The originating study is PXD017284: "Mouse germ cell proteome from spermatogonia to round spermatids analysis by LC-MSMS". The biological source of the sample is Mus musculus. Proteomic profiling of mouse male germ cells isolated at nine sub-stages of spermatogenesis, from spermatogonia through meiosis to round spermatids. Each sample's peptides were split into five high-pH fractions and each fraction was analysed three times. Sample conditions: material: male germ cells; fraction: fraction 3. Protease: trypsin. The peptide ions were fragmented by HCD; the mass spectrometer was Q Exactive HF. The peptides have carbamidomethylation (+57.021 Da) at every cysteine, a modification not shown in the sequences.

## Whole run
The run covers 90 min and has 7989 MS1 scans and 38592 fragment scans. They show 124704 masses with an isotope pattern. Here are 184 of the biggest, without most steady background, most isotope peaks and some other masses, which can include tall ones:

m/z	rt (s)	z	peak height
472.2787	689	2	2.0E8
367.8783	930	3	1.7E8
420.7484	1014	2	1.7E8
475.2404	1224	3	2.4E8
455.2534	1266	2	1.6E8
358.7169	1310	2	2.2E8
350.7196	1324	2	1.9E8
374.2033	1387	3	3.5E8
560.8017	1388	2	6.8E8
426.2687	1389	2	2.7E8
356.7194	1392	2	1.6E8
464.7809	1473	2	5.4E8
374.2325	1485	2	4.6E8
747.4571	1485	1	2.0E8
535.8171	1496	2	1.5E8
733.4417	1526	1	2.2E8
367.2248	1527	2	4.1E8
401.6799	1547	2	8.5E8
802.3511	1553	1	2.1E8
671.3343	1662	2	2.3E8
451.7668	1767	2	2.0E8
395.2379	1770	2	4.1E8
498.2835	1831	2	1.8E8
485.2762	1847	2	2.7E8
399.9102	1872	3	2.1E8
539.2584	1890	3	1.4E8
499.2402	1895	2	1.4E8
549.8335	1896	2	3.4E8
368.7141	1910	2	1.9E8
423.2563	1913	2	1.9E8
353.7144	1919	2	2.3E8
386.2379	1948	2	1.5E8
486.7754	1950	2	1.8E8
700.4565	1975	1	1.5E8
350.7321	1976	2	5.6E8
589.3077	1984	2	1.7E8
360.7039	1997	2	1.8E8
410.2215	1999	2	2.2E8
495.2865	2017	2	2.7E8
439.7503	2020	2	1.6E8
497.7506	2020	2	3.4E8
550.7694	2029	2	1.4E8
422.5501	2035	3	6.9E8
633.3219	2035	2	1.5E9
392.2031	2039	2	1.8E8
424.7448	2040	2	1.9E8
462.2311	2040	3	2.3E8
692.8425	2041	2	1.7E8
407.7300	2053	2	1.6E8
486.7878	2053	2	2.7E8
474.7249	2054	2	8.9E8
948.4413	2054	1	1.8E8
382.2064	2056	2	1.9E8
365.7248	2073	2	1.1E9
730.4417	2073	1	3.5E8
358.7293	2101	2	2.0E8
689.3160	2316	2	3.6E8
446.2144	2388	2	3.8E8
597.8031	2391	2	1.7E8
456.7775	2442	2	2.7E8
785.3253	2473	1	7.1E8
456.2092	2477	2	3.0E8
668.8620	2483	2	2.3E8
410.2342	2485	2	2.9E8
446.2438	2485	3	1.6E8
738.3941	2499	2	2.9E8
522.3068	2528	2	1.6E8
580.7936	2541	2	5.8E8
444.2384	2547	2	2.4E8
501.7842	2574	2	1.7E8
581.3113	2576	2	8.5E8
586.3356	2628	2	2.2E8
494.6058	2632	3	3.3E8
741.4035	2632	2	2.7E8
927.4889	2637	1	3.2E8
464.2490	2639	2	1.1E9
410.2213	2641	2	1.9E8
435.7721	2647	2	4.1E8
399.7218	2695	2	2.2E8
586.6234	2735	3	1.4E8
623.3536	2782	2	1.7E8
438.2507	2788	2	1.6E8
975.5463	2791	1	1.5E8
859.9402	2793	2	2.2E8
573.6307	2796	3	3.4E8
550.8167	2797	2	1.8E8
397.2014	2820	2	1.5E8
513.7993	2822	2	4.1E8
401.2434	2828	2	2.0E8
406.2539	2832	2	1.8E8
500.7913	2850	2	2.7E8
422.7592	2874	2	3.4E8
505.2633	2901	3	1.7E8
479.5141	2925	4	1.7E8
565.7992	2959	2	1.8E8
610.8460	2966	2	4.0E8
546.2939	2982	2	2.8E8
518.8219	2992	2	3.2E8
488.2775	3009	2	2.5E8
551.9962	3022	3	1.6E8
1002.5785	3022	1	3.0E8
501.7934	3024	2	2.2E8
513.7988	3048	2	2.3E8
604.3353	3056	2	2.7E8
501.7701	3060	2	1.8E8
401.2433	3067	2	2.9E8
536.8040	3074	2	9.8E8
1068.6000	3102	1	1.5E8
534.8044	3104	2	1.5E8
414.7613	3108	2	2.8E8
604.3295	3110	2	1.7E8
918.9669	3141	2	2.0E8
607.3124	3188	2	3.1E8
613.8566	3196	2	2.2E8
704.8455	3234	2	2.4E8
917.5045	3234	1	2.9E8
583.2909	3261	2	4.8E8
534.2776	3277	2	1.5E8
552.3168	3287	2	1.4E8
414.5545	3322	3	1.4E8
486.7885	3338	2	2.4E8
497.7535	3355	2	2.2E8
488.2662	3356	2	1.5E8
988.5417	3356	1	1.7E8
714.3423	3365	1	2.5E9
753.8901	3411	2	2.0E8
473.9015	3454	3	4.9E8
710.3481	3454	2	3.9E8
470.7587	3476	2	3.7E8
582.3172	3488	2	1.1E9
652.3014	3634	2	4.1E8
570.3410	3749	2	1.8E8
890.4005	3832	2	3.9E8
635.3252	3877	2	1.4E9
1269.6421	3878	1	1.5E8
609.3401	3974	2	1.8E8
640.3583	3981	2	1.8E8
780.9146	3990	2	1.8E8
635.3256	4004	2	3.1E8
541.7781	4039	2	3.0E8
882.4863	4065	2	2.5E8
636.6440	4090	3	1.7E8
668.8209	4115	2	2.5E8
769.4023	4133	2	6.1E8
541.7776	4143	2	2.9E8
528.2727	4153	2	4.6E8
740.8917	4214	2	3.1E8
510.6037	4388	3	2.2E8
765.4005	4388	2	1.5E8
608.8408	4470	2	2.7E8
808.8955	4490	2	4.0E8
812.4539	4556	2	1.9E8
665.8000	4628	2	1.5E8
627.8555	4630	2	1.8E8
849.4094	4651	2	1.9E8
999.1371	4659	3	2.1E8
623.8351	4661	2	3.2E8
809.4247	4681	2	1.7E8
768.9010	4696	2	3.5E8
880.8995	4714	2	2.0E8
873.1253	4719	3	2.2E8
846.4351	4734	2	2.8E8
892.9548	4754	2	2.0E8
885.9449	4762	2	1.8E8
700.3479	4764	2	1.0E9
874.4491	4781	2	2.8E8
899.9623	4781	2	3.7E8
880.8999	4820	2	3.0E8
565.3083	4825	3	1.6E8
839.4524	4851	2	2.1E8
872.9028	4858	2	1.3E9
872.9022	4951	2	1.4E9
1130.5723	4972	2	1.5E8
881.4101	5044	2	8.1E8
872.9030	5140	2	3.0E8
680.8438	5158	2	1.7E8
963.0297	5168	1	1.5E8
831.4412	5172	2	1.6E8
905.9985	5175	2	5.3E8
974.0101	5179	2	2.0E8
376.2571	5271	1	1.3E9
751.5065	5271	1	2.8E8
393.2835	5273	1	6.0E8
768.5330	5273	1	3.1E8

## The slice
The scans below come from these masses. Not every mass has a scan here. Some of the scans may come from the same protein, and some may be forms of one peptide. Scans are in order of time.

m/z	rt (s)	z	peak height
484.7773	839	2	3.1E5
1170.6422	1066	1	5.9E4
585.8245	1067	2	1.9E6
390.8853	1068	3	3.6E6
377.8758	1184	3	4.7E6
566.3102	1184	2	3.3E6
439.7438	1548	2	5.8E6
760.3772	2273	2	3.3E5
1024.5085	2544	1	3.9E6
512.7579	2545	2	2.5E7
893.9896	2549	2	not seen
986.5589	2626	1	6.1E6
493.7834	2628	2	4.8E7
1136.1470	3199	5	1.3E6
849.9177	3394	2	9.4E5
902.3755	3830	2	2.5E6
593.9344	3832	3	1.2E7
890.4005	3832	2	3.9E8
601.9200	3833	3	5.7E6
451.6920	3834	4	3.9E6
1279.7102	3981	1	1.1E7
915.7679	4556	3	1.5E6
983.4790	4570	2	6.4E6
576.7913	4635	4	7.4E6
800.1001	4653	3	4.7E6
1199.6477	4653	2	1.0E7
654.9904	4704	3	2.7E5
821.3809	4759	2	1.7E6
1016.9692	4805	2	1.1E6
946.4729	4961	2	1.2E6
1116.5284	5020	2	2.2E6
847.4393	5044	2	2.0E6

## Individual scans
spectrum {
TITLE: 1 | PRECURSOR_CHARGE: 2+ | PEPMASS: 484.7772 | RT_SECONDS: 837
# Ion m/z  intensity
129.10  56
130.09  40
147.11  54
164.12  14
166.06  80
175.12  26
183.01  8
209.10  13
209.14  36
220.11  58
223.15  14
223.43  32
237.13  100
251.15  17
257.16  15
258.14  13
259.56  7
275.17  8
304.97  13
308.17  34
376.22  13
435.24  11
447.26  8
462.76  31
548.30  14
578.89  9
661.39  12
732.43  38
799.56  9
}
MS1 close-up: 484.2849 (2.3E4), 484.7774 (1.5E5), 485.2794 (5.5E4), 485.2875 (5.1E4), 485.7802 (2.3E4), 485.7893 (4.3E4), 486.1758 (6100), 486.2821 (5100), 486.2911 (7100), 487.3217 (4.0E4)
Candidate sequences: {"VHAITATQK": "99%"}
Peak annotations: 129.10 y1-H2O; 130.09 y1-NH3; 147.11 y1; 209.10 int HA; 209.14 a2; 237.13 b2; 257.16 y2-H2O; 258.14 y2-NH3; 275.17 y2; 308.17 b3; 376.22 y3; 435.24 y8++; 447.26 y4; 548.30 y5; 661.39 y6; 732.43 y7

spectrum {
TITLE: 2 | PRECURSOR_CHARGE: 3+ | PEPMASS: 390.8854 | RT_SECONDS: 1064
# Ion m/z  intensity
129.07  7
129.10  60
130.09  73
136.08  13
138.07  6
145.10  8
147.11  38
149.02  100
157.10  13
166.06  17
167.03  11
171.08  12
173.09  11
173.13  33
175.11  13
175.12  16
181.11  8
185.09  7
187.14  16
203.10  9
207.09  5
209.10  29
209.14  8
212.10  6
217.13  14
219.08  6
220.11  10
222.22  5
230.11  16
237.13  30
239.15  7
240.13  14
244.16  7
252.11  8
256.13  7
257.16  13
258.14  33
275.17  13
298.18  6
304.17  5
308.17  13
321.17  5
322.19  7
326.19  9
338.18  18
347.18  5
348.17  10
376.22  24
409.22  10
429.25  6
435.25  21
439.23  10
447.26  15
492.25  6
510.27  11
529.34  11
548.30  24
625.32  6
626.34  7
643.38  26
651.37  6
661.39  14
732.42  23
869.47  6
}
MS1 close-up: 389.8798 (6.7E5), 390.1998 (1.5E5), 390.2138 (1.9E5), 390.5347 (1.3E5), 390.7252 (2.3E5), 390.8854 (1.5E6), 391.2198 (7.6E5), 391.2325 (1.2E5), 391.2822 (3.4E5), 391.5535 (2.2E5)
Compared with scan 1, the neutral mass is about 202.09 Da heavier. Shared peaks include scan 1's y1, y2, y3, y4, y5, y6, y7 and y8++. Shifted by that mass: scan 1's b2 to 439.23 (b4 here), b3 to 510.27 (b5 here).
Candidate sequences: {"TTVHAITATQK": "99%"}
Peak annotations: 129.10 y1-H2O; 130.09 y1-NH3; 147.11 y1; 175.11 a2; 185.09 b2-H2O; 203.10 b2; 257.16 y2-H2O; 258.14 y2-NH3; 275.17 y2; 308.17 int VHA; 322.19 int HAI; 338.18 int TVH; 376.22 y3; 409.22 int TVHA; 429.25 y4-H2O; 435.25 y8++; 439.23 b4; 447.26 y4; 492.25 b5-H2O; 510.27 b5; 548.30 y5; 643.38 y6-H2O; 661.39 y6; 732.42 y7; 869.47 y8

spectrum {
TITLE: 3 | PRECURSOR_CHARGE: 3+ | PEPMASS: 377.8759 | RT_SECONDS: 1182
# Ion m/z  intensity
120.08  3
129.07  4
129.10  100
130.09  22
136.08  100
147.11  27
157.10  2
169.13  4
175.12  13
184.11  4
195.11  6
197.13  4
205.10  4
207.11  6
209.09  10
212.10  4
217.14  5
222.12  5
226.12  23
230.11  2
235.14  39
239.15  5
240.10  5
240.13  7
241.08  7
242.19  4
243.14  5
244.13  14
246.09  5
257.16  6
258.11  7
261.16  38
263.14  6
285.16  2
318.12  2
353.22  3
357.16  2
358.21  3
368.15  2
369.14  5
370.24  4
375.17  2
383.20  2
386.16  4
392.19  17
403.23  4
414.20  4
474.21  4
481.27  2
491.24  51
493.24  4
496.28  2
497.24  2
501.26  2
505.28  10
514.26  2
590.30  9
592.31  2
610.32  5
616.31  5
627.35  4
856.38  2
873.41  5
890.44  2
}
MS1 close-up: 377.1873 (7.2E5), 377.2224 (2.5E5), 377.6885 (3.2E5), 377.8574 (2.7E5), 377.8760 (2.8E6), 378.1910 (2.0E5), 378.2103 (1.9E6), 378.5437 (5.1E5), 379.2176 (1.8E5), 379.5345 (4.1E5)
Candidate sequences: {"IKQEQLMNK": "99%"}
Peak annotations: 129.10 y1-H2O; 130.09 y1-NH3; 147.11 y1; 242.19 b2; 243.14 y2-H2O; 244.13 y2-NH3; 261.16 y2; 353.22 b3-NH3; 370.24 b3; 375.17 y3-NH3; 392.19 y3; 481.27 b4-H2O; 501.26 y8-NH3++; 505.28 y4; 514.26 int KQEQ; 610.32 b5-NH3; 616.31 y5-NH3; 627.35 b5; 873.41 y7-NH3; 890.44 y7

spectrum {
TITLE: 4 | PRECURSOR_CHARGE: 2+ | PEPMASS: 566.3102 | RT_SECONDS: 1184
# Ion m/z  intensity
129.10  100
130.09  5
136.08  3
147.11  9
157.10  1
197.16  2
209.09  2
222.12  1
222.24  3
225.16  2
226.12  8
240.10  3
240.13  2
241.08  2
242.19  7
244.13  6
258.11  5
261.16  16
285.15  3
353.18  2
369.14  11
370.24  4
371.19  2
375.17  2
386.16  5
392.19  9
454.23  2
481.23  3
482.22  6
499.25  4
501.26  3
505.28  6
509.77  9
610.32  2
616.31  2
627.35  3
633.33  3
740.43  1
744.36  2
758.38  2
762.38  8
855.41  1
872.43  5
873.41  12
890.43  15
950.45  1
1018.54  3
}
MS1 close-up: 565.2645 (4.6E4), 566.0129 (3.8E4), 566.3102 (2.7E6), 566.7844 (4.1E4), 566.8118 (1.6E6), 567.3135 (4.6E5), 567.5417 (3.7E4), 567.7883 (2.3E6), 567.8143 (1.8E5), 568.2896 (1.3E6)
Same neutral mass as scan 3, in a different charge state and at about the same time. Shared peaks include scan 3's b2, b3, b5, y1, y2, y3, y4 and y7.
Candidate sequences: {"IKQEQLMNK": "99%"}
Peak annotations: 129.10 y1-H2O; 130.09 y1-NH3; 147.11 y1; 225.16 b2-NH3; 240.10 int QE-H2O; 242.19 b2; 244.13 y2-NH3; 258.11 int QE; 261.16 y2; 353.18 int EQL-H2O; 370.24 b3; 371.19 int EQL; 375.17 y3-NH3; 392.19 y3; 499.25 int QEQL; 501.26 y8-NH3++; 505.28 y4; 509.77 y8++; 610.32 b5-NH3; 616.31 y5-NH3; 627.35 b5; 633.33 y5; 740.43 b6; 744.36 y6-H2O; 762.38 y6; 872.43 y7-H2O; 873.41 y7-NH3; 890.43 y7; 1018.54 y8

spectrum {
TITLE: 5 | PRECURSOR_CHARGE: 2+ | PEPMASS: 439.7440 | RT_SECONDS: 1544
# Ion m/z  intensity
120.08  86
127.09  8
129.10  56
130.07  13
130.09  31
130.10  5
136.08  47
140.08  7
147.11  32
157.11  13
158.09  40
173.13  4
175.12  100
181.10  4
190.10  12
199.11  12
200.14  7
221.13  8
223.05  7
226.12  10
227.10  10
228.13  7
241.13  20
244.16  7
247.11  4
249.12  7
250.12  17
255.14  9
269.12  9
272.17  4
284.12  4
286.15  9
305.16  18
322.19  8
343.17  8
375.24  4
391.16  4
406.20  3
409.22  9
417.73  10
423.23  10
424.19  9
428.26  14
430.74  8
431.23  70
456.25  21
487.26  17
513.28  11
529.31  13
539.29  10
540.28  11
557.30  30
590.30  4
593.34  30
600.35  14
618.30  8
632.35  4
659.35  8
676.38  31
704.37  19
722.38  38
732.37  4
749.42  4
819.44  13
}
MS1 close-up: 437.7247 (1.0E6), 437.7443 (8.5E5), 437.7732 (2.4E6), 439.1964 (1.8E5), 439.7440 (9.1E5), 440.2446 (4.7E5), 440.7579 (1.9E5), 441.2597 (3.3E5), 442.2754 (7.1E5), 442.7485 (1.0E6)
Candidate sequences: {"REGLTFR": "99%"}
Peak annotations: 120.08 immonium F; 157.11 y1-H2O; 158.09 y1-NH3; 175.12 y1; 221.13 int TF-CO; 249.12 int TF; 269.12 b2-NH3; 286.15 b2; 305.16 y2-NH3; 322.19 y2; 343.17 b3; 406.20 y3-NH3; 423.23 y3; 428.26 a4; 430.74 precursor-H2O++; 431.23 precursor-NH3++; 456.25 b4; 529.31 a5; 539.29 b5-H2O; 540.28 b5-NH3; 557.30 b5; 593.34 y5; 676.38 a6; 704.37 b6; 722.38 y6

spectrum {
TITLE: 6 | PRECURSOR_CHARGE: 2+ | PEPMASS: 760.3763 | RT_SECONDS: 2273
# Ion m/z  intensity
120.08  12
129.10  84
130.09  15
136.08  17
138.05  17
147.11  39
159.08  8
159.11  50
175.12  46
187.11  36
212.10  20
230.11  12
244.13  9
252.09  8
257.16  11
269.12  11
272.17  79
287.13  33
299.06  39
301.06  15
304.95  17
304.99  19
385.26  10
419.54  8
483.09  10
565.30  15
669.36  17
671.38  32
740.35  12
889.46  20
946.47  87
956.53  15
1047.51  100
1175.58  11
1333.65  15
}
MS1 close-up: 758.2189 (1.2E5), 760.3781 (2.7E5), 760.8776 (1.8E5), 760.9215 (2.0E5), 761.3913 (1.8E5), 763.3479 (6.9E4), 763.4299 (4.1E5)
Candidate sequences: {"SVGTQTGSMTGQIPR": "99%"}
Peak annotations: 159.08 int GT; 159.11 a2; 175.12 y1; 187.11 b2; 212.10 int TQ-H2O; 230.11 int TQ; 244.13 b3; 269.12 int GTQ-H2O; 272.17 y2; 287.13 int GTQ; 385.26 y3; 671.38 y6; 889.46 y8; 946.47 y9; 1047.51 y10; 1175.58 y11; 1333.65 y13

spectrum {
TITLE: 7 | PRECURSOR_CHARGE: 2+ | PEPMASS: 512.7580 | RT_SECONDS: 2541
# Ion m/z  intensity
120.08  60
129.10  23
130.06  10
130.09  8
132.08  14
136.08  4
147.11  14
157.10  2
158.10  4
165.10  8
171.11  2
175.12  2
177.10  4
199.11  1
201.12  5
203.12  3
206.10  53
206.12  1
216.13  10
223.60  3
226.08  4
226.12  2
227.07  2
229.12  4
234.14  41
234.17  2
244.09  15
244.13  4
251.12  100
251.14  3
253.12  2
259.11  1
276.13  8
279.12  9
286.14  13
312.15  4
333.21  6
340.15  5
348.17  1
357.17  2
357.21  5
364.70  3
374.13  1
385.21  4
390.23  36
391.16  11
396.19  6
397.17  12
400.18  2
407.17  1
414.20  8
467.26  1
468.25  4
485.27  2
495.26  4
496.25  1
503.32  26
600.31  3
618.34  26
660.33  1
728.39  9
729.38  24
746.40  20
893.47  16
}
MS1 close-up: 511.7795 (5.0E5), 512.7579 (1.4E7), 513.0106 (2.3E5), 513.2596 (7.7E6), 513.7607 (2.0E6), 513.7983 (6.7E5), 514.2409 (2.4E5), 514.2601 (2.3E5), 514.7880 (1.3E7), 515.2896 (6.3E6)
Candidate sequences: {"MFQDIGVSK": "99%"}
Peak annotations: 120.08 immonium F; 129.10 y1-H2O; 130.09 y1-NH3; 147.11 y1; 157.10 int GV; 171.11 int IG; 201.12 int DI-CO; 216.13 y2-H2O; 226.12 int GVS-H2O; 229.12 int DI; 234.14 y2; 244.09 int QD; 244.13 int GVS; 251.12 a2; 276.13 int FQ; 279.12 b2; 286.14 int DIG; 333.21 y3; 357.21 int IGVS; 364.70 y7-H2O++; 385.21 int DIGV; 390.23 y4; 391.16 int FQD; 407.17 b3; 414.20 int QDIG; 503.32 y5; 618.34 y6; 728.39 y7-H2O; 729.38 y7-NH3; 746.40 y7; 893.47 y8

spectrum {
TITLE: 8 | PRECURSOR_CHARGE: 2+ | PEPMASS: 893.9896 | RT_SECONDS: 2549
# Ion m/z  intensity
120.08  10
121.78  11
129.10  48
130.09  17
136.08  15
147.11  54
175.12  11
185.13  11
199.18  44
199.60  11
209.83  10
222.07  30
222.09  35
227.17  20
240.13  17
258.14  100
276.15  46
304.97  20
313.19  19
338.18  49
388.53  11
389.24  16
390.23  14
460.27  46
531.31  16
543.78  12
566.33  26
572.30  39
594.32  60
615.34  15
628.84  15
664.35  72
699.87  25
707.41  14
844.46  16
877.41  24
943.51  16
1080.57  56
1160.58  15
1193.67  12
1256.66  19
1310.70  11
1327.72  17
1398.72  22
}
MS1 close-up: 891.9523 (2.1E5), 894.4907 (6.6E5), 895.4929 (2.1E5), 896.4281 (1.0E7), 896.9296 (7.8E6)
Candidate sequences: {"LLETHIHNQGLAAIEK": "99%"}
Peak annotations: 129.10 y1-H2O; 130.09 y1-NH3; 147.11 y1; 185.13 int LA; 199.18 a2; 227.17 b2; 258.14 y2-H2O; 276.15 y2; 389.24 y3; 460.27 y4; 531.31 y5; 543.78 b9++; 566.33 a5; 572.30 b10++; 594.32 b5; 628.84 b11++; 664.35 b12++; 699.87 b13++; 707.41 b6; 844.46 b7; 943.51 y9; 1080.57 y10; 1193.67 y11; 1256.66 b11; 1310.70 b12-NH3; 1327.72 b12; 1398.72 b13

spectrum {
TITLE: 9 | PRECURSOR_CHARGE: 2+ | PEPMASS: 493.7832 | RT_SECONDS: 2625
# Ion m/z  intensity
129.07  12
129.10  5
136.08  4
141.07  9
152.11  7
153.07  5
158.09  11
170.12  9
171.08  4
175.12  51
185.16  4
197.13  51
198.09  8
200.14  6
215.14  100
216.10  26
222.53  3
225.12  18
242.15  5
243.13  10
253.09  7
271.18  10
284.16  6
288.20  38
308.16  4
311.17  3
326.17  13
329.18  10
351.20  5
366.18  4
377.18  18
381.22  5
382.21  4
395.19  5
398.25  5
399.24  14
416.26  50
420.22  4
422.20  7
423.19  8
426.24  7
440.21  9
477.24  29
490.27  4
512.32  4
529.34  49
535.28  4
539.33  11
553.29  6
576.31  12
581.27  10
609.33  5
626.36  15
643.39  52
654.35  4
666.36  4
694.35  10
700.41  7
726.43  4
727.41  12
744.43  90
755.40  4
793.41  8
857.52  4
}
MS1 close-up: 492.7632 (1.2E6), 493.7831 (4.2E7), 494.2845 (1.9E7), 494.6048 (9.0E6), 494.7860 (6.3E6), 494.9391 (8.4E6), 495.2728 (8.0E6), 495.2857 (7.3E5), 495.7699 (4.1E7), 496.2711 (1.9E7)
Candidate sequences: {"ELTNLQLR": "99%"}
Peak annotations: 158.09 y1-NH3; 175.12 y1; 215.14 a2; 225.12 b2-H2O; 242.15 int LQ; 243.13 b2; 271.18 y2-NH3; 288.20 y2; 326.17 b3-H2O; 398.25 y3-H2O; 399.24 y3-NH3; 416.26 y3; 440.21 b4-H2O; 512.32 y4-NH3; 529.34 y4; 553.29 b5-H2O; 626.36 y5-NH3; 643.39 y5; 726.43 y6-H2O; 727.41 y6-NH3; 744.43 y6; 857.52 y7
Likely interfering peptide: SQIHDIVLVGGSTR, charge 3, m/z 494.61; its peaks: 216.10 b2; 329.18 b3; 420.22 y4; 477.24 y5; 576.31 y6; 581.27 b5; 694.35 b6; 793.41 b7

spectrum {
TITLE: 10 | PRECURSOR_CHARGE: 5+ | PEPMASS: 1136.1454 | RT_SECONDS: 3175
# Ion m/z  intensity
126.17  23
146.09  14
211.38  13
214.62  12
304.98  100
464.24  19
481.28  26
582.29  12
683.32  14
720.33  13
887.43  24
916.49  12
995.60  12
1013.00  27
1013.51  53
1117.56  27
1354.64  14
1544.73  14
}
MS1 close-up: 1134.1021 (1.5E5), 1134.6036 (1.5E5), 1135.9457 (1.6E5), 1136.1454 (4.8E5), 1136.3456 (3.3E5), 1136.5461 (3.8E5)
Candidate sequences: unassigned

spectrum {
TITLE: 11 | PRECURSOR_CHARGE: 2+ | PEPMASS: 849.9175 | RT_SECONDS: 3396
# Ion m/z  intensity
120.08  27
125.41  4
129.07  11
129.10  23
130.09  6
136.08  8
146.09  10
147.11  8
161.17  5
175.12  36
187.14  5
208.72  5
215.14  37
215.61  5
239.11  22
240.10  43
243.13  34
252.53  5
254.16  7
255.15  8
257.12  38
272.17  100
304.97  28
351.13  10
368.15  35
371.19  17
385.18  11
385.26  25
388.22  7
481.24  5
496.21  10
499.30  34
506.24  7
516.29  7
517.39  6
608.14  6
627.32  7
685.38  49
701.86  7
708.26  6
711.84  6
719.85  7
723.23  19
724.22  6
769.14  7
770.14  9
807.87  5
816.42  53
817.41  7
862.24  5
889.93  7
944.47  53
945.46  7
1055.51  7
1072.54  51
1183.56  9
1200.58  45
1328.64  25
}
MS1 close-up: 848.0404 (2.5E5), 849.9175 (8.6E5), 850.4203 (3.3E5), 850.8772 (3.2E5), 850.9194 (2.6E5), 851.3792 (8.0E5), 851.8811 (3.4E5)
Candidate sequences: {"LEQQQQQMWNLPR": "99%"}
Peak annotations: 175.12 y1; 215.14 a2; 243.13 b2; 255.15 y2-NH3; 257.12 int QQ; 272.17 y2; 371.19 b3; 385.18 int QQQ; 385.26 y3; 481.24 b4-H2O; 499.30 y4; 627.32 b5; 685.38 y5; 816.42 y6; 944.47 y7; 1055.51 y8-NH3; 1072.54 y8; 1183.56 y9-NH3; 1200.58 y9; 1328.64 y10

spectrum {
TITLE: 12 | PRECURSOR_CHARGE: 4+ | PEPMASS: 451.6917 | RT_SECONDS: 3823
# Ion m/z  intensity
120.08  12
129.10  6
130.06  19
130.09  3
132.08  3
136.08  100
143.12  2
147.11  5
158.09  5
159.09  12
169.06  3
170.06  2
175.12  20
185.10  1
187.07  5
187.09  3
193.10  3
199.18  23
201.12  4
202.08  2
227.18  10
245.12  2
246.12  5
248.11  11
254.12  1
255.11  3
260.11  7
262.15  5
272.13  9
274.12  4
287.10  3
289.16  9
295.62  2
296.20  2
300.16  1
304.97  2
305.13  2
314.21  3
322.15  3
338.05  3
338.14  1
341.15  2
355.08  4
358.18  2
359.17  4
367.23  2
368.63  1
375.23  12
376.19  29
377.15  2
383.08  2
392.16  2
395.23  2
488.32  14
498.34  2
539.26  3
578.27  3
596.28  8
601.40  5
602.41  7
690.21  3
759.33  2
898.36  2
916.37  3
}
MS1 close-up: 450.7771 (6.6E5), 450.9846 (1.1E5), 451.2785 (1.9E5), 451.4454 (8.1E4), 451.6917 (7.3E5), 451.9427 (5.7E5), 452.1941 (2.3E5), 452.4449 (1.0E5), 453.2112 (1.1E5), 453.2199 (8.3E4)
Candidate sequences: {"LISWYDNEYGYSNR with an aluminium ion in place of three protons (+23.958 Da); the site is not settled": "90%"}
Peak annotations: 136.08 immonium Y; 158.09 y1-NH3; 159.09 immonium W; 175.12 y1; 199.18 a2; 201.12 int IS; 202.08 int SN; 227.18 b2; 246.12 int SW-CO; 272.13 y2-NH3; 274.12 int SW; 289.16 y2; 296.20 b3-H2O; 314.21 b3; 358.18 y3-H2O; 359.17 y3-NH3; 376.19 y3; 383.08 int D[Cation:Al]NE; 539.26 y4; 578.27 y5-H2O; 596.28 y5; 759.33 y6; 898.36 b7-H2O; 916.37 b7

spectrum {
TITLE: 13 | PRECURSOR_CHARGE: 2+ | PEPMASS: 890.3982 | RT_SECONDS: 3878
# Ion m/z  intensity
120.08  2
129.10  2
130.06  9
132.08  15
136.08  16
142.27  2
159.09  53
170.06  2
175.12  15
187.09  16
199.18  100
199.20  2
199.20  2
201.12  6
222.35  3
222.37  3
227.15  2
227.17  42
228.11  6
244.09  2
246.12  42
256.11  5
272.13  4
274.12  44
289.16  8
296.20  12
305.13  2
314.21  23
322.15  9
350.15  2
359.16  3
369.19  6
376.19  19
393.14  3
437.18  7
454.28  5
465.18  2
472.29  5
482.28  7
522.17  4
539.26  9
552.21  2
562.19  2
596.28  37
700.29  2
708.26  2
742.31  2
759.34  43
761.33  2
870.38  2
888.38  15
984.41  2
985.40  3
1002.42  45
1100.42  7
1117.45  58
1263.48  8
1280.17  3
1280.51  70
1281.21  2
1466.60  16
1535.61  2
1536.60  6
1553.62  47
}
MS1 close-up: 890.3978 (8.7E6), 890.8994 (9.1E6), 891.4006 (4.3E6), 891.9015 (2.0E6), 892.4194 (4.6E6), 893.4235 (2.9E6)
Compared with scan 12, the neutral mass is about 23.96 Da lighter. The peaks in common include that scan's b2, b3, y1, y2, y3, y4, y5 and y6.
Candidate sequences: {"LISWYDNEYGYSNR": "99%"}
Peak annotations: 136.08 immonium Y; 159.09 immonium W; 175.12 y1; 199.18 a2; 201.12 int IS; 227.17 b2; 244.09 int NE; 246.12 int SW-CO; 256.11 int SW-H2O; 272.13 y2-NH3; 274.12 int SW; 289.16 y2; 296.20 b3-H2O; 314.21 b3; 359.16 y3-NH3; 376.19 y3; 393.14 int YDN; 437.18 int SWY; 465.18 int WYD; 482.28 b4-H2O; 539.26 y4; 552.21 int SWYD; 596.28 y5; 742.31 y6-NH3; 759.34 y6; 870.38 y7-H2O; 888.38 y7; 984.41 y8-H2O; 985.40 y8-NH3; 1002.42 y8; 1100.42 y9-NH3; 1117.45 y9; 1263.48 y10-NH3; 1280.51 y10; 1466.60 y11; 1535.61 y12-H2O; 1536.60 y12-NH3; 1553.62 y12

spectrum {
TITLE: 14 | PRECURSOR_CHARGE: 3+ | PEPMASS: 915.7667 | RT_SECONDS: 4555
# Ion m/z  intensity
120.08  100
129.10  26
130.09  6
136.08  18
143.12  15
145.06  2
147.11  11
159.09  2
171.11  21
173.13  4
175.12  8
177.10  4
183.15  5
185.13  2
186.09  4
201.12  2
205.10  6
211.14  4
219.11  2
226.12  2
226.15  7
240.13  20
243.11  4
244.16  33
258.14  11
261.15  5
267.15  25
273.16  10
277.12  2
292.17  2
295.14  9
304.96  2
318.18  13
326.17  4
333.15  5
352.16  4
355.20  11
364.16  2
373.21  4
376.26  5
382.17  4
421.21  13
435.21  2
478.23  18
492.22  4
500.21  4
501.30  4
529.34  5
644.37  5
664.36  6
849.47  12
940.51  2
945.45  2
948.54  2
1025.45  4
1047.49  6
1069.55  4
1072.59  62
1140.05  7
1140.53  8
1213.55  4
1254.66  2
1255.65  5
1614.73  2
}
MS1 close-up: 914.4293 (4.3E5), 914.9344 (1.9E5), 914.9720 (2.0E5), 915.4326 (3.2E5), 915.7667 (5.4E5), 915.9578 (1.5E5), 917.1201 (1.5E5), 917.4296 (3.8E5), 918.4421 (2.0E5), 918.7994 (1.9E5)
Candidate sequences: {"VAFFGQGFFEDEDGKEYIYKEPK isolated at M+2": "99%"}
Peak annotations: 120.08 immonium F; 129.10 y1-H2O; 130.09 y1-NH3; 136.08 immonium Y; 143.12 a2; 147.11 y1; 171.11 b2; 177.10 int FG-CO; 186.09 int GQ; 205.10 int FG; 219.11 int AF; 226.15 y2-H2O; 240.13 int KE-H2O; 243.11 int GQG; 244.16 y2; 258.14 int KE; 267.15 int FF-CO; 277.12 int FE; 292.17 int YK; 295.14 int FF; 318.18 b3; 333.15 int FGQ; 352.16 int FFG; 355.20 y3-H2O; 373.21 y3; 421.21 int KEY; 478.23 int GKEY; 501.30 y4; 664.36 y5; 940.51 y7; 945.45 y15++; 1047.49 y17++; 1069.55 y8; 1213.55 y20++; 1254.66 y10

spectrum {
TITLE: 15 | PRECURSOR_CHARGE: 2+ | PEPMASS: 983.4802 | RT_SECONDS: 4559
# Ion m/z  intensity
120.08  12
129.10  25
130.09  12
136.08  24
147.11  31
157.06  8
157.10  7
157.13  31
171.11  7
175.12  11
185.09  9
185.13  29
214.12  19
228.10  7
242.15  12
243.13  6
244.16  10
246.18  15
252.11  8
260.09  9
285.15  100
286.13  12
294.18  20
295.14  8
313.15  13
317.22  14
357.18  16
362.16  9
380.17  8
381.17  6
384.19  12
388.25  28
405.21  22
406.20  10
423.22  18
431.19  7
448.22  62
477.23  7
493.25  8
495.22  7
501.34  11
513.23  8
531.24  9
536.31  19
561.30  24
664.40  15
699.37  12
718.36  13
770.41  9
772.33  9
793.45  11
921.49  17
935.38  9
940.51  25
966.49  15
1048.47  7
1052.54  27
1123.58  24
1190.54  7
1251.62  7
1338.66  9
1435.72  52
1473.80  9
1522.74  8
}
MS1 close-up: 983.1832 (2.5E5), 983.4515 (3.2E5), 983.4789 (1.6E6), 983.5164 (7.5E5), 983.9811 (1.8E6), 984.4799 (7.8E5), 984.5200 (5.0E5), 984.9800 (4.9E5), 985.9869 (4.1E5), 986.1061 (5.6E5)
Candidate sequences: {"ALGDSSPSQAMQEYIAAVK": "99%"}
Peak annotations: 129.10 y1-H2O; 130.09 y1-NH3; 136.08 immonium Y; 147.11 y1; 157.10 int SP-CO; 157.13 a2; 171.11 int LG; 185.09 int SP; 185.13 b2; 242.15 b3; 246.18 y2; 260.09 int GDS; 295.14 int PSQ-H2O; 313.15 int PSQ; 317.22 y3; 357.18 b4; 384.19 int PSQA; 388.25 y4; 406.20 int EYI; 477.23 int EYIA; 501.34 y5; 513.23 b6-H2O; 531.24 b6; 664.40 y6; 718.36 y13++; 793.45 y7; 921.49 y8; 1052.54 y9; 1123.58 y10; 1338.66 y12; 1435.72 y13; 1522.74 y14

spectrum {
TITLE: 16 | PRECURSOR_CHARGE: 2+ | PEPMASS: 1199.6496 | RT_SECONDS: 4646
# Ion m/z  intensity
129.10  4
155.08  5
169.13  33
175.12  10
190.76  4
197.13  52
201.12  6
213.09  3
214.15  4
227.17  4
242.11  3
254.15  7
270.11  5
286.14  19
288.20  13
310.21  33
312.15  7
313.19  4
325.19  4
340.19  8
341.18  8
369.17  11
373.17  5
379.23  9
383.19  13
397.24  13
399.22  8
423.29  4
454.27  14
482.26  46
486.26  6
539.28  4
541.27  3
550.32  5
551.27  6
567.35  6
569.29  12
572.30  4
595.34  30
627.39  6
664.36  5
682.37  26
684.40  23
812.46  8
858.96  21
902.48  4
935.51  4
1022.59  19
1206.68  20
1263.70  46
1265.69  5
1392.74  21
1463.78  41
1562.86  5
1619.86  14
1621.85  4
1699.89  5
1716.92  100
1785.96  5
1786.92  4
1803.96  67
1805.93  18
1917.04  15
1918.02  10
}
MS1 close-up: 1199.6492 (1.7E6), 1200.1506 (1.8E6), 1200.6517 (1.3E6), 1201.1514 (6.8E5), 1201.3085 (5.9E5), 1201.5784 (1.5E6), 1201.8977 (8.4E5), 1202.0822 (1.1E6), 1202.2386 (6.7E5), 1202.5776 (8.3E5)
Candidate sequences: {"LGDPVISPGVAEGPSPLQGPLEIR": "99%"}
Peak annotations: 155.08 int PG; 169.13 int PV-CO; 175.12 y1; 197.13 int PV; 201.12 int IS; 213.09 int DP; 242.11 int SPG; 254.15 int PGV; 270.11 int GDP; 286.14 b3; 288.20 y2; 310.21 int PVI; 312.15 int DPV; 325.19 int PGVA; 340.19 int PLE; 341.18 int SPGV; 369.17 int GDPV; 383.19 b4; 397.24 int PVIS; 482.26 b5; 567.35 a6; 595.34 b6; 627.39 y5; 664.36 b7-H2O; 682.37 b7; 684.40 y6; 812.46 y7; 858.96 y17++; 902.48 y18++; 935.51 b10; 1022.59 y9; 1206.68 y11; 1263.70 y12; 1392.74 y13; 1463.78 y14; 1562.86 y15; 1619.86 y16; 1699.89 y17-NH3; 1716.92 y17; 1785.96 y18-H2O; 1786.92 y18-NH3; 1803.96 y18; 1917.04 y19

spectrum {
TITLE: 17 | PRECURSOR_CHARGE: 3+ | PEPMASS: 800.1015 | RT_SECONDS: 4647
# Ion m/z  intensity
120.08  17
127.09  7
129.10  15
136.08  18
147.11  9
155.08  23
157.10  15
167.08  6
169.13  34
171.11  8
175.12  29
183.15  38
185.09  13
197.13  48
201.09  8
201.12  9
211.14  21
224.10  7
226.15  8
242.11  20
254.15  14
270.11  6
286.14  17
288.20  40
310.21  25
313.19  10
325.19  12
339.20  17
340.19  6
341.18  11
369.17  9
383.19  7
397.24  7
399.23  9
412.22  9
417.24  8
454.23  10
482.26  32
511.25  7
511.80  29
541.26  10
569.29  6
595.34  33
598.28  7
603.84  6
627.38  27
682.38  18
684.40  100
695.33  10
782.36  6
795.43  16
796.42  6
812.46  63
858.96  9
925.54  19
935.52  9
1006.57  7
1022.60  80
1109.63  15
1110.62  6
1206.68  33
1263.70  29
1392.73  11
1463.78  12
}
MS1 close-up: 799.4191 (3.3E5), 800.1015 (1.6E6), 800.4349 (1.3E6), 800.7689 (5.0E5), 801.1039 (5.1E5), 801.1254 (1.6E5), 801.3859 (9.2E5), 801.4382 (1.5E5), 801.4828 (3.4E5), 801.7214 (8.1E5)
The same neutral mass as scan 16, in a different charge state and at about the same time. The peaks in common include that scan's y6, y7, y9, y11, y12, y13, y14 and y17++.
Candidate sequences: {"LGDPVISPGVAEGPSPLQGPLEIR": "99%"}
Peak annotations: 127.09 int PG-CO; 129.10 int GV-CO; 155.08 int PG; 157.10 int GV; 167.08 int SP-H2O; 169.13 int PV-CO; 171.11 b2; 175.12 y1; 183.15 int PL-CO; 185.09 int SP; 197.13 int PV; 201.09 int AE; 201.12 int IS; 211.14 int PL; 224.10 int SPG-H2O; 242.11 int SPG; 254.15 int PGV; 270.11 int GDP; 286.14 b3; 288.20 y2; 310.21 int PVI; 325.19 int PGVA; 339.20 int PLQ; 340.19 int PLE; 341.18 int SPGV; 369.17 int GDPV; 383.19 b4; 397.24 int PVIS; 417.24 y3; 454.23 int PGVAE; 482.26 b5; 511.25 int PGVAEG; 511.80 y9++; 595.34 b6; 603.84 y11++; 627.38 y5; 682.38 b7; 684.40 y6; 795.43 y7-NH3; 812.46 y7; 858.96 y17++; 925.54 y8; 935.52 b10; 1022.60 y9; 1109.63 y10; 1206.68 y11; 1263.70 y12; 1392.73 y13; 1463.78 y14

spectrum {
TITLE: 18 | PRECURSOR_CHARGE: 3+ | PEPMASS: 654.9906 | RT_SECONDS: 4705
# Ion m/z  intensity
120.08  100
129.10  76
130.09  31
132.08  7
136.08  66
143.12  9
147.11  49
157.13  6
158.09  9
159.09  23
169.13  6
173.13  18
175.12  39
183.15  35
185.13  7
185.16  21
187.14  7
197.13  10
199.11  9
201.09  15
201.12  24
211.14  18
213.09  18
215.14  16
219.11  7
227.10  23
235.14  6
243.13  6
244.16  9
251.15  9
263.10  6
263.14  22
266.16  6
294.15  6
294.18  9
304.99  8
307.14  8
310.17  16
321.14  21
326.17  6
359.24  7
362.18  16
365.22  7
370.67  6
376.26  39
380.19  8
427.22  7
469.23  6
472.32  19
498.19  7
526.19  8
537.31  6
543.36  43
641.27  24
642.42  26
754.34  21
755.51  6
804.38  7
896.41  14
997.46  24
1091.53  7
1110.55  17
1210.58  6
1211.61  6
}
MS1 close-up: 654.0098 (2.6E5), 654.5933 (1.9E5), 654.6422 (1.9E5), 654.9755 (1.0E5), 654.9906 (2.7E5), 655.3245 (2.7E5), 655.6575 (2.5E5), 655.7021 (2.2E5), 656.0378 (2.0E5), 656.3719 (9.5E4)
Candidate sequences: {"LPN[Deamidated]FGSHVLTAAEMEAFK": "98%"}
Peak annotations: 120.08 immonium F; 129.10 y1-H2O; 130.09 y1-NH3; 147.11 y1; 183.15 a2; 211.14 b2; 294.18 y2; 326.17 b3; 365.22 y3; 427.22 b8++; 641.27 int PN[Deamidated]FGSH; 754.34 b7; 896.41 y8; 997.46 y9; 1110.55 y10

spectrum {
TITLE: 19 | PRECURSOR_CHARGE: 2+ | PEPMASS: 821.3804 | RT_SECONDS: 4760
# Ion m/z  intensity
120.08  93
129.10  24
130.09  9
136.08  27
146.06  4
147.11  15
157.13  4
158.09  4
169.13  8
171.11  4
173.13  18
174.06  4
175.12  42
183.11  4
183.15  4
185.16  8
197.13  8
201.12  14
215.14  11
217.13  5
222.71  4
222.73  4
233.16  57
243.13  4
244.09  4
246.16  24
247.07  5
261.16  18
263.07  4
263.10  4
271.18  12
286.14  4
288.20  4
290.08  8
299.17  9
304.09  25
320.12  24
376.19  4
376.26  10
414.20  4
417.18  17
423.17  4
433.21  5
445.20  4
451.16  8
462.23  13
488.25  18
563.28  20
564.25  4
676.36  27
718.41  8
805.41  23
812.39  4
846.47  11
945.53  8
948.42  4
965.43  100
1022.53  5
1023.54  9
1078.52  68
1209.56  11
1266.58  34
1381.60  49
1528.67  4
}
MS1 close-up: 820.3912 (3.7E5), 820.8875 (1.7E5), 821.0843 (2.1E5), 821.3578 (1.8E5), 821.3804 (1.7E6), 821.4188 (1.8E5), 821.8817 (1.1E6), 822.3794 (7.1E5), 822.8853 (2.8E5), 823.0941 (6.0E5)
Candidate sequences: {"LFDGMICELTSEAR": "99%"}
Peak annotations: 120.08 immonium F; 158.09 y1-NH3; 175.12 y1; 197.13 int LT-H2O; 215.14 int LT; 233.16 a2; 243.13 int EL; 246.16 y2; 261.16 b2; 263.10 int FD; 290.08 int CE; 304.09 int DGM; 320.12 int FDG; 376.19 b3; 417.18 int DGMI; 433.21 b4; 445.20 y4-NH3; 451.16 int FDGM; 462.23 y4; 563.28 y5; 564.25 b5; 676.36 y6; 805.41 y7; 812.39 precursor-H2O++; 948.42 y8-NH3; 965.43 y8; 1078.52 y9; 1209.56 y10; 1266.58 y11; 1381.60 y12; 1528.67 y13

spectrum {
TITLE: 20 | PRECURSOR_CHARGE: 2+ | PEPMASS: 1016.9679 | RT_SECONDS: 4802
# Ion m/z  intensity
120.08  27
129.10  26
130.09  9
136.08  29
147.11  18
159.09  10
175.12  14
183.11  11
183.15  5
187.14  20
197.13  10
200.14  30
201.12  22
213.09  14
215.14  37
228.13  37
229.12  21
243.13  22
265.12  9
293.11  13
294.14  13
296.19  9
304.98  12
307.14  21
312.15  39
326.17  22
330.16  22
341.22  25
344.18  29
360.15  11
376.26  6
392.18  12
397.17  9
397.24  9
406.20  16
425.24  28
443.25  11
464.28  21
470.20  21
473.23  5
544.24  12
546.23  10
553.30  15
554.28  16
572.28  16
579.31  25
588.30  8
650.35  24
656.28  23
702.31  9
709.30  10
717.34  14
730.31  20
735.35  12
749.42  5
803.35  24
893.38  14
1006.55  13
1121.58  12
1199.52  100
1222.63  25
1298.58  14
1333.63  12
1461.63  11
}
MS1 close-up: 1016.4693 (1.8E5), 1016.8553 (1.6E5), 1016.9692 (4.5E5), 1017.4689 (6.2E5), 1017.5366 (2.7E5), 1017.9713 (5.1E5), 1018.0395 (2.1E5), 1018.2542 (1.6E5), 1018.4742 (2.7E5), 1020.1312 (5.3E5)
Candidate sequences: {"EVTLEYVPSPDFWYCK": "99%"}
Peak annotations: 120.08 immonium F; 129.10 y1-H2O; 130.09 y1-NH3; 136.08 immonium Y; 147.11 y1; 159.09 immonium W; 187.14 int TL-CO; 197.13 int VP; 201.12 a2; 213.09 int PD; 215.14 int TL; 229.12 b2; 243.13 int LE; 265.12 int EY-CO; 293.11 int EY; 307.14 y2; 312.15 b3-H2O; 326.17 int TLE-H2O; 330.16 b3; 344.18 int TLE; 360.15 int PDF; 392.18 int EYV; 406.20 int LEY; 425.24 b4-H2O; 443.25 b4; 470.20 y3; 546.23 int PDFW; 554.28 b5-H2O; 572.28 b5; 656.28 y4; 717.34 b6-H2O; 730.31 int PSPDFW; 735.35 b6; 803.35 y5; 1199.52 y9; 1298.58 y10; 1461.63 y11

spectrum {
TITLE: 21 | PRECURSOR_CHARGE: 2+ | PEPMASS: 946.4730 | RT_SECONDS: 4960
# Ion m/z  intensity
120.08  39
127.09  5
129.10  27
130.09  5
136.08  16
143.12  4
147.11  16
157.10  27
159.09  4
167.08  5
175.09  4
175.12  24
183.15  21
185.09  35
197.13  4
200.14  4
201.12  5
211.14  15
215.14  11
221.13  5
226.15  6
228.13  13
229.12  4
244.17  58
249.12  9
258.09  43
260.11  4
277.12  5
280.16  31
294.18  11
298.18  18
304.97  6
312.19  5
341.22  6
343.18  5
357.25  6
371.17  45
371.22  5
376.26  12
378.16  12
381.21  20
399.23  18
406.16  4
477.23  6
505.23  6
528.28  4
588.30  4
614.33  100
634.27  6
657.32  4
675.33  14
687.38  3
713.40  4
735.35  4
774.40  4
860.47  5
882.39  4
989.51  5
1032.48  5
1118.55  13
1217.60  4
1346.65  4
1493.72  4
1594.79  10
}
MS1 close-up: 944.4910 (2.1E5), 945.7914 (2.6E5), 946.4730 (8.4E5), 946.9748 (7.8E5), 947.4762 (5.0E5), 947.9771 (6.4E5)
Candidate sequences: {"SPITFEVEEFVPCIPK": "99%"}
Peak annotations: 120.08 immonium F; 129.10 y1-H2O; 130.09 y1-NH3; 147.11 y1; 157.10 a2; 167.08 b2-H2O; 183.15 int PI-CO; 185.09 b2; 197.13 int VP; 201.12 int EV-CO; 211.14 int PI; 215.14 int IT; 221.13 int TF-CO; 226.15 y2-H2O; 229.12 int EV; 244.17 y2; 249.12 int TF; 258.09 int PC; 277.12 int FE; 280.16 b3-H2O; 294.18 int PIT-H2O; 298.18 b3; 312.19 int PIT; 357.25 y3; 371.17 int PCI; 378.16 int TFE; 381.21 b4-H2O; 399.23 b4; 406.16 int EEF; 477.23 int TFEV; 505.23 int FEVE; 528.28 b5-H2O; 588.30 int PITFE; 614.33 y5; 657.32 b6-H2O; 675.33 b6; 713.40 y6; 774.40 b7; 860.47 y7; 989.51 y8; 1032.48 b9; 1118.55 y9; 1346.65 y11; 1493.72 y12; 1594.79 y13

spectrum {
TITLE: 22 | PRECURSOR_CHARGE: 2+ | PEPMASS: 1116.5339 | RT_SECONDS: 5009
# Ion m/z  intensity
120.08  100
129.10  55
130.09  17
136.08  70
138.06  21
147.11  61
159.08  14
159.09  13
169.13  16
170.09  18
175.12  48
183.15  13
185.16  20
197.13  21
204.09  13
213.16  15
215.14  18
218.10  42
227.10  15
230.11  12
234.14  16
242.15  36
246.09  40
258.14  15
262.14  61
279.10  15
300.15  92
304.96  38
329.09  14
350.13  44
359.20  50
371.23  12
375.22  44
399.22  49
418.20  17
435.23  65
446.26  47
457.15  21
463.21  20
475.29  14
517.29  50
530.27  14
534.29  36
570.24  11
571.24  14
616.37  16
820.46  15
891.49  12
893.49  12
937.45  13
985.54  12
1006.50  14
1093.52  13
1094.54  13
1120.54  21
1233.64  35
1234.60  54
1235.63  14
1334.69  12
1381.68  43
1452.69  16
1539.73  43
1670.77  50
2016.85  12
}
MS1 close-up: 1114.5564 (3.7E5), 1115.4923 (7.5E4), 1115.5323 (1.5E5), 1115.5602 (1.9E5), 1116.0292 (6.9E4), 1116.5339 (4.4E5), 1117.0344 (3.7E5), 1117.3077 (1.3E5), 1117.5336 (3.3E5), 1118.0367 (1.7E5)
Candidate sequences: {"YN[Deamidated]ALVMSAFNNDAGFVAALDK": "98%"}
Peak annotations: 120.08 immonium F; 129.10 y1-H2O; 130.09 y1-NH3; 136.08 immonium Y; 147.11 y1; 159.08 int SA; 185.16 int LV-CO; 213.16 int LV; 242.15 int VAA; 262.14 y2; 279.10 b2; 300.15 int N[Deamidated]AL; 350.13 b3; 375.22 y3; 399.22 int N[Deamidated]ALV; 446.26 y4; 463.21 b4; 517.29 y5; 616.37 y6; 820.46 y8; 891.49 y9; 1006.50 y10; 1120.54 y11; 1234.60 y12; 1381.68 y13; 1452.69 y14; 1539.73 y15; 1670.77 y16

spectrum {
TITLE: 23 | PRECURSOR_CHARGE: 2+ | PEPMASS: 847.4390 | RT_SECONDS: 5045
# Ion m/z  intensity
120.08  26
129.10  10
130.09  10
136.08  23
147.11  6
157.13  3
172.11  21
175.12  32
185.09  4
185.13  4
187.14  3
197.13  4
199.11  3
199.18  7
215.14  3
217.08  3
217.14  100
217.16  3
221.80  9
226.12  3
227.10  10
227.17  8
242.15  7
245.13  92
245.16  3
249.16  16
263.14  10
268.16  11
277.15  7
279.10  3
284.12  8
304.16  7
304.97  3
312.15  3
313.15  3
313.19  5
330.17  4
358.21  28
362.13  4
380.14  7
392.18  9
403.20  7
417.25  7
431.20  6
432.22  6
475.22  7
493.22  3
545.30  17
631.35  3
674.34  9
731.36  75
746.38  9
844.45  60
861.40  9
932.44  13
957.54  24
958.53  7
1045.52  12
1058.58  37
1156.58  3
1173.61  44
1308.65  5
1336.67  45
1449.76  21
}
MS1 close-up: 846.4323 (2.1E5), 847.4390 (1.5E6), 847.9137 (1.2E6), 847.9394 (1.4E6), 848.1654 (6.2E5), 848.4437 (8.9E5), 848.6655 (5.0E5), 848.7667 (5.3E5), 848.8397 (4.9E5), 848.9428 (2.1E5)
Candidate sequences: {"MLLYDTLLGELQER": "99%"}
Peak annotations: 136.08 immonium Y; 175.12 y1; 187.14 int TL-CO; 197.13 int TL-H2O; 199.18 int LL-CO; 215.14 int TL; 217.08 int DT; 217.14 a2; 227.17 int LL; 242.15 int LQ; 245.13 b2; 249.16 int LY-CO; 277.15 int LY; 279.10 int YD; 304.16 y2; 312.15 int DTL-H2O; 330.17 int DTL; 358.21 b3; 362.13 int YDT-H2O; 380.14 int YDT; 392.18 int LYD; 432.22 y3; 545.30 y4; 674.34 y5; 731.36 y6; 844.45 y7; 957.54 y8; 1058.58 y9; 1156.58 y10-NH3; 1173.61 y10; 1336.67 y11; 1449.76 y12

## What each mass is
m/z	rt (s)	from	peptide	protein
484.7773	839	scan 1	VHAITATQK	Gapdh
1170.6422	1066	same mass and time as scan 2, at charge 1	TTVHAITATQK	Gapdh
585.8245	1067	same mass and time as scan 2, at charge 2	TTVHAITATQK	Gapdh
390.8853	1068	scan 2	TTVHAITATQK	Gapdh
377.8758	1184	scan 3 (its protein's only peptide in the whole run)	IKQEQLMNK	Mrps15 (rests on one peptide)
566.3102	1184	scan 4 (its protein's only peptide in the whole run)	IKQEQLMNK	Mrps15 (rests on one peptide)
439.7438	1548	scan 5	REGLTFR	Rbm6
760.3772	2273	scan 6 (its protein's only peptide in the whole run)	SVGTQTGSMTGQIPR	Cdadc1 (rests on one peptide)
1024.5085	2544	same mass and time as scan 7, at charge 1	MFQDIGVSK	Cul1
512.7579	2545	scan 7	MFQDIGVSK	Cul1
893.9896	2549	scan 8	LLETHIHNQGLAAIEK	Cul1
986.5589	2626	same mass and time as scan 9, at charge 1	ELTNLQLR	Uncharacterized protein (Q8BZY1)
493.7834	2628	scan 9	ELTNLQLR	Uncharacterized protein (Q8BZY1)
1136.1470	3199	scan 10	unknown	-
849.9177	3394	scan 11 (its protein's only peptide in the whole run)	LEQQQQQMWNLPR	Eaf2 (rests on one peptide)
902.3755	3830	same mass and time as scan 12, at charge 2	LISWYDNEYGYSNR, carrying an aluminium ion in place of three protons (+23.958 Da) at an undetermined site	Gapdh
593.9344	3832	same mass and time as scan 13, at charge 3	LISWYDNEYGYSNR	Gapdh
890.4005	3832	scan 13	LISWYDNEYGYSNR	Gapdh
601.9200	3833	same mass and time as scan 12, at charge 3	LISWYDNEYGYSNR + an aluminium ion in place of three protons (+23.958 Da) (site open)	Gapdh
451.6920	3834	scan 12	LISWYDNEYGYSNR with an aluminium ion in place of three protons (+23.958 Da); the site is not settled	Gapdh
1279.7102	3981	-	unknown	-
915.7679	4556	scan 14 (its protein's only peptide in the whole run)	VAFFGQGFFEDEDGKEYIYKEPK isolated at M+2	a variant or close relative of Dock9 (rests on one peptide)
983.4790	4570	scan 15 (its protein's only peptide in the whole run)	ALGDSSPSQAMQEYIAAVK	Acbd6 (rests on one peptide)
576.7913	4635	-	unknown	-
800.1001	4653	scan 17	LGDPVISPGVAEGPSPLQGPLEIR	Uncharacterized protein (Q8BZY1)
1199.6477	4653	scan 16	LGDPVISPGVAEGPSPLQGPLEIR	Uncharacterized protein (Q8BZY1)
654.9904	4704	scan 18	LPN[Deamidated]FGSHVLTAAEMEAFK	Gapvd1
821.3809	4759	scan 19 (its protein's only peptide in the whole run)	LFDGMICELTSEAR	Firrm (rests on one peptide)
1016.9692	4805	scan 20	EVTLEYVPSPDFWYCK	Rbm6
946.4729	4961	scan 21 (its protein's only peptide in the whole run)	SPITFEVEEFVPCIPK	Dock9 (rests on one peptide)
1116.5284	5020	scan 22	YN[Deamidated]ALVMSAFNNDAGFVAALDK	Cul1
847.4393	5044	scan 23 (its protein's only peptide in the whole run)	MLLYDTLLGELQER	Brms1 (rests on one peptide)

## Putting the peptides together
- Scans 1, 2, 12 and 13: 3 peptides of Glyceraldehyde-3-phosphate dehydrogenase (Gapdh, P16858). These scans cover residues 174-184 and 308-321 of its 333 residues.
- Scans 5 and 20: 2 peptides of RNA binding motif protein 6 (Rbm6, S4R1W5). These scans cover residues 528-543 and 628-634 of its 1118 residues.
- Scans 7, 8 and 22: 3 peptides of Cullin-1 (Cul1, Q9WTX6). These scans cover residues 339-354, 377-397 and 507-515 of its 776 residues.
- Scans 9, 16 and 17: 2 peptides of Uncharacterized protein (8030474K03Rik, Q8BZY1). These scans cover residues 78-101 and 166-173 of its 578 residues.
- Scans 14 and 21: 2 peptides of Dedicator of cytokinesis protein 9 (Dock9, Q8BIK4) or of its close relatives.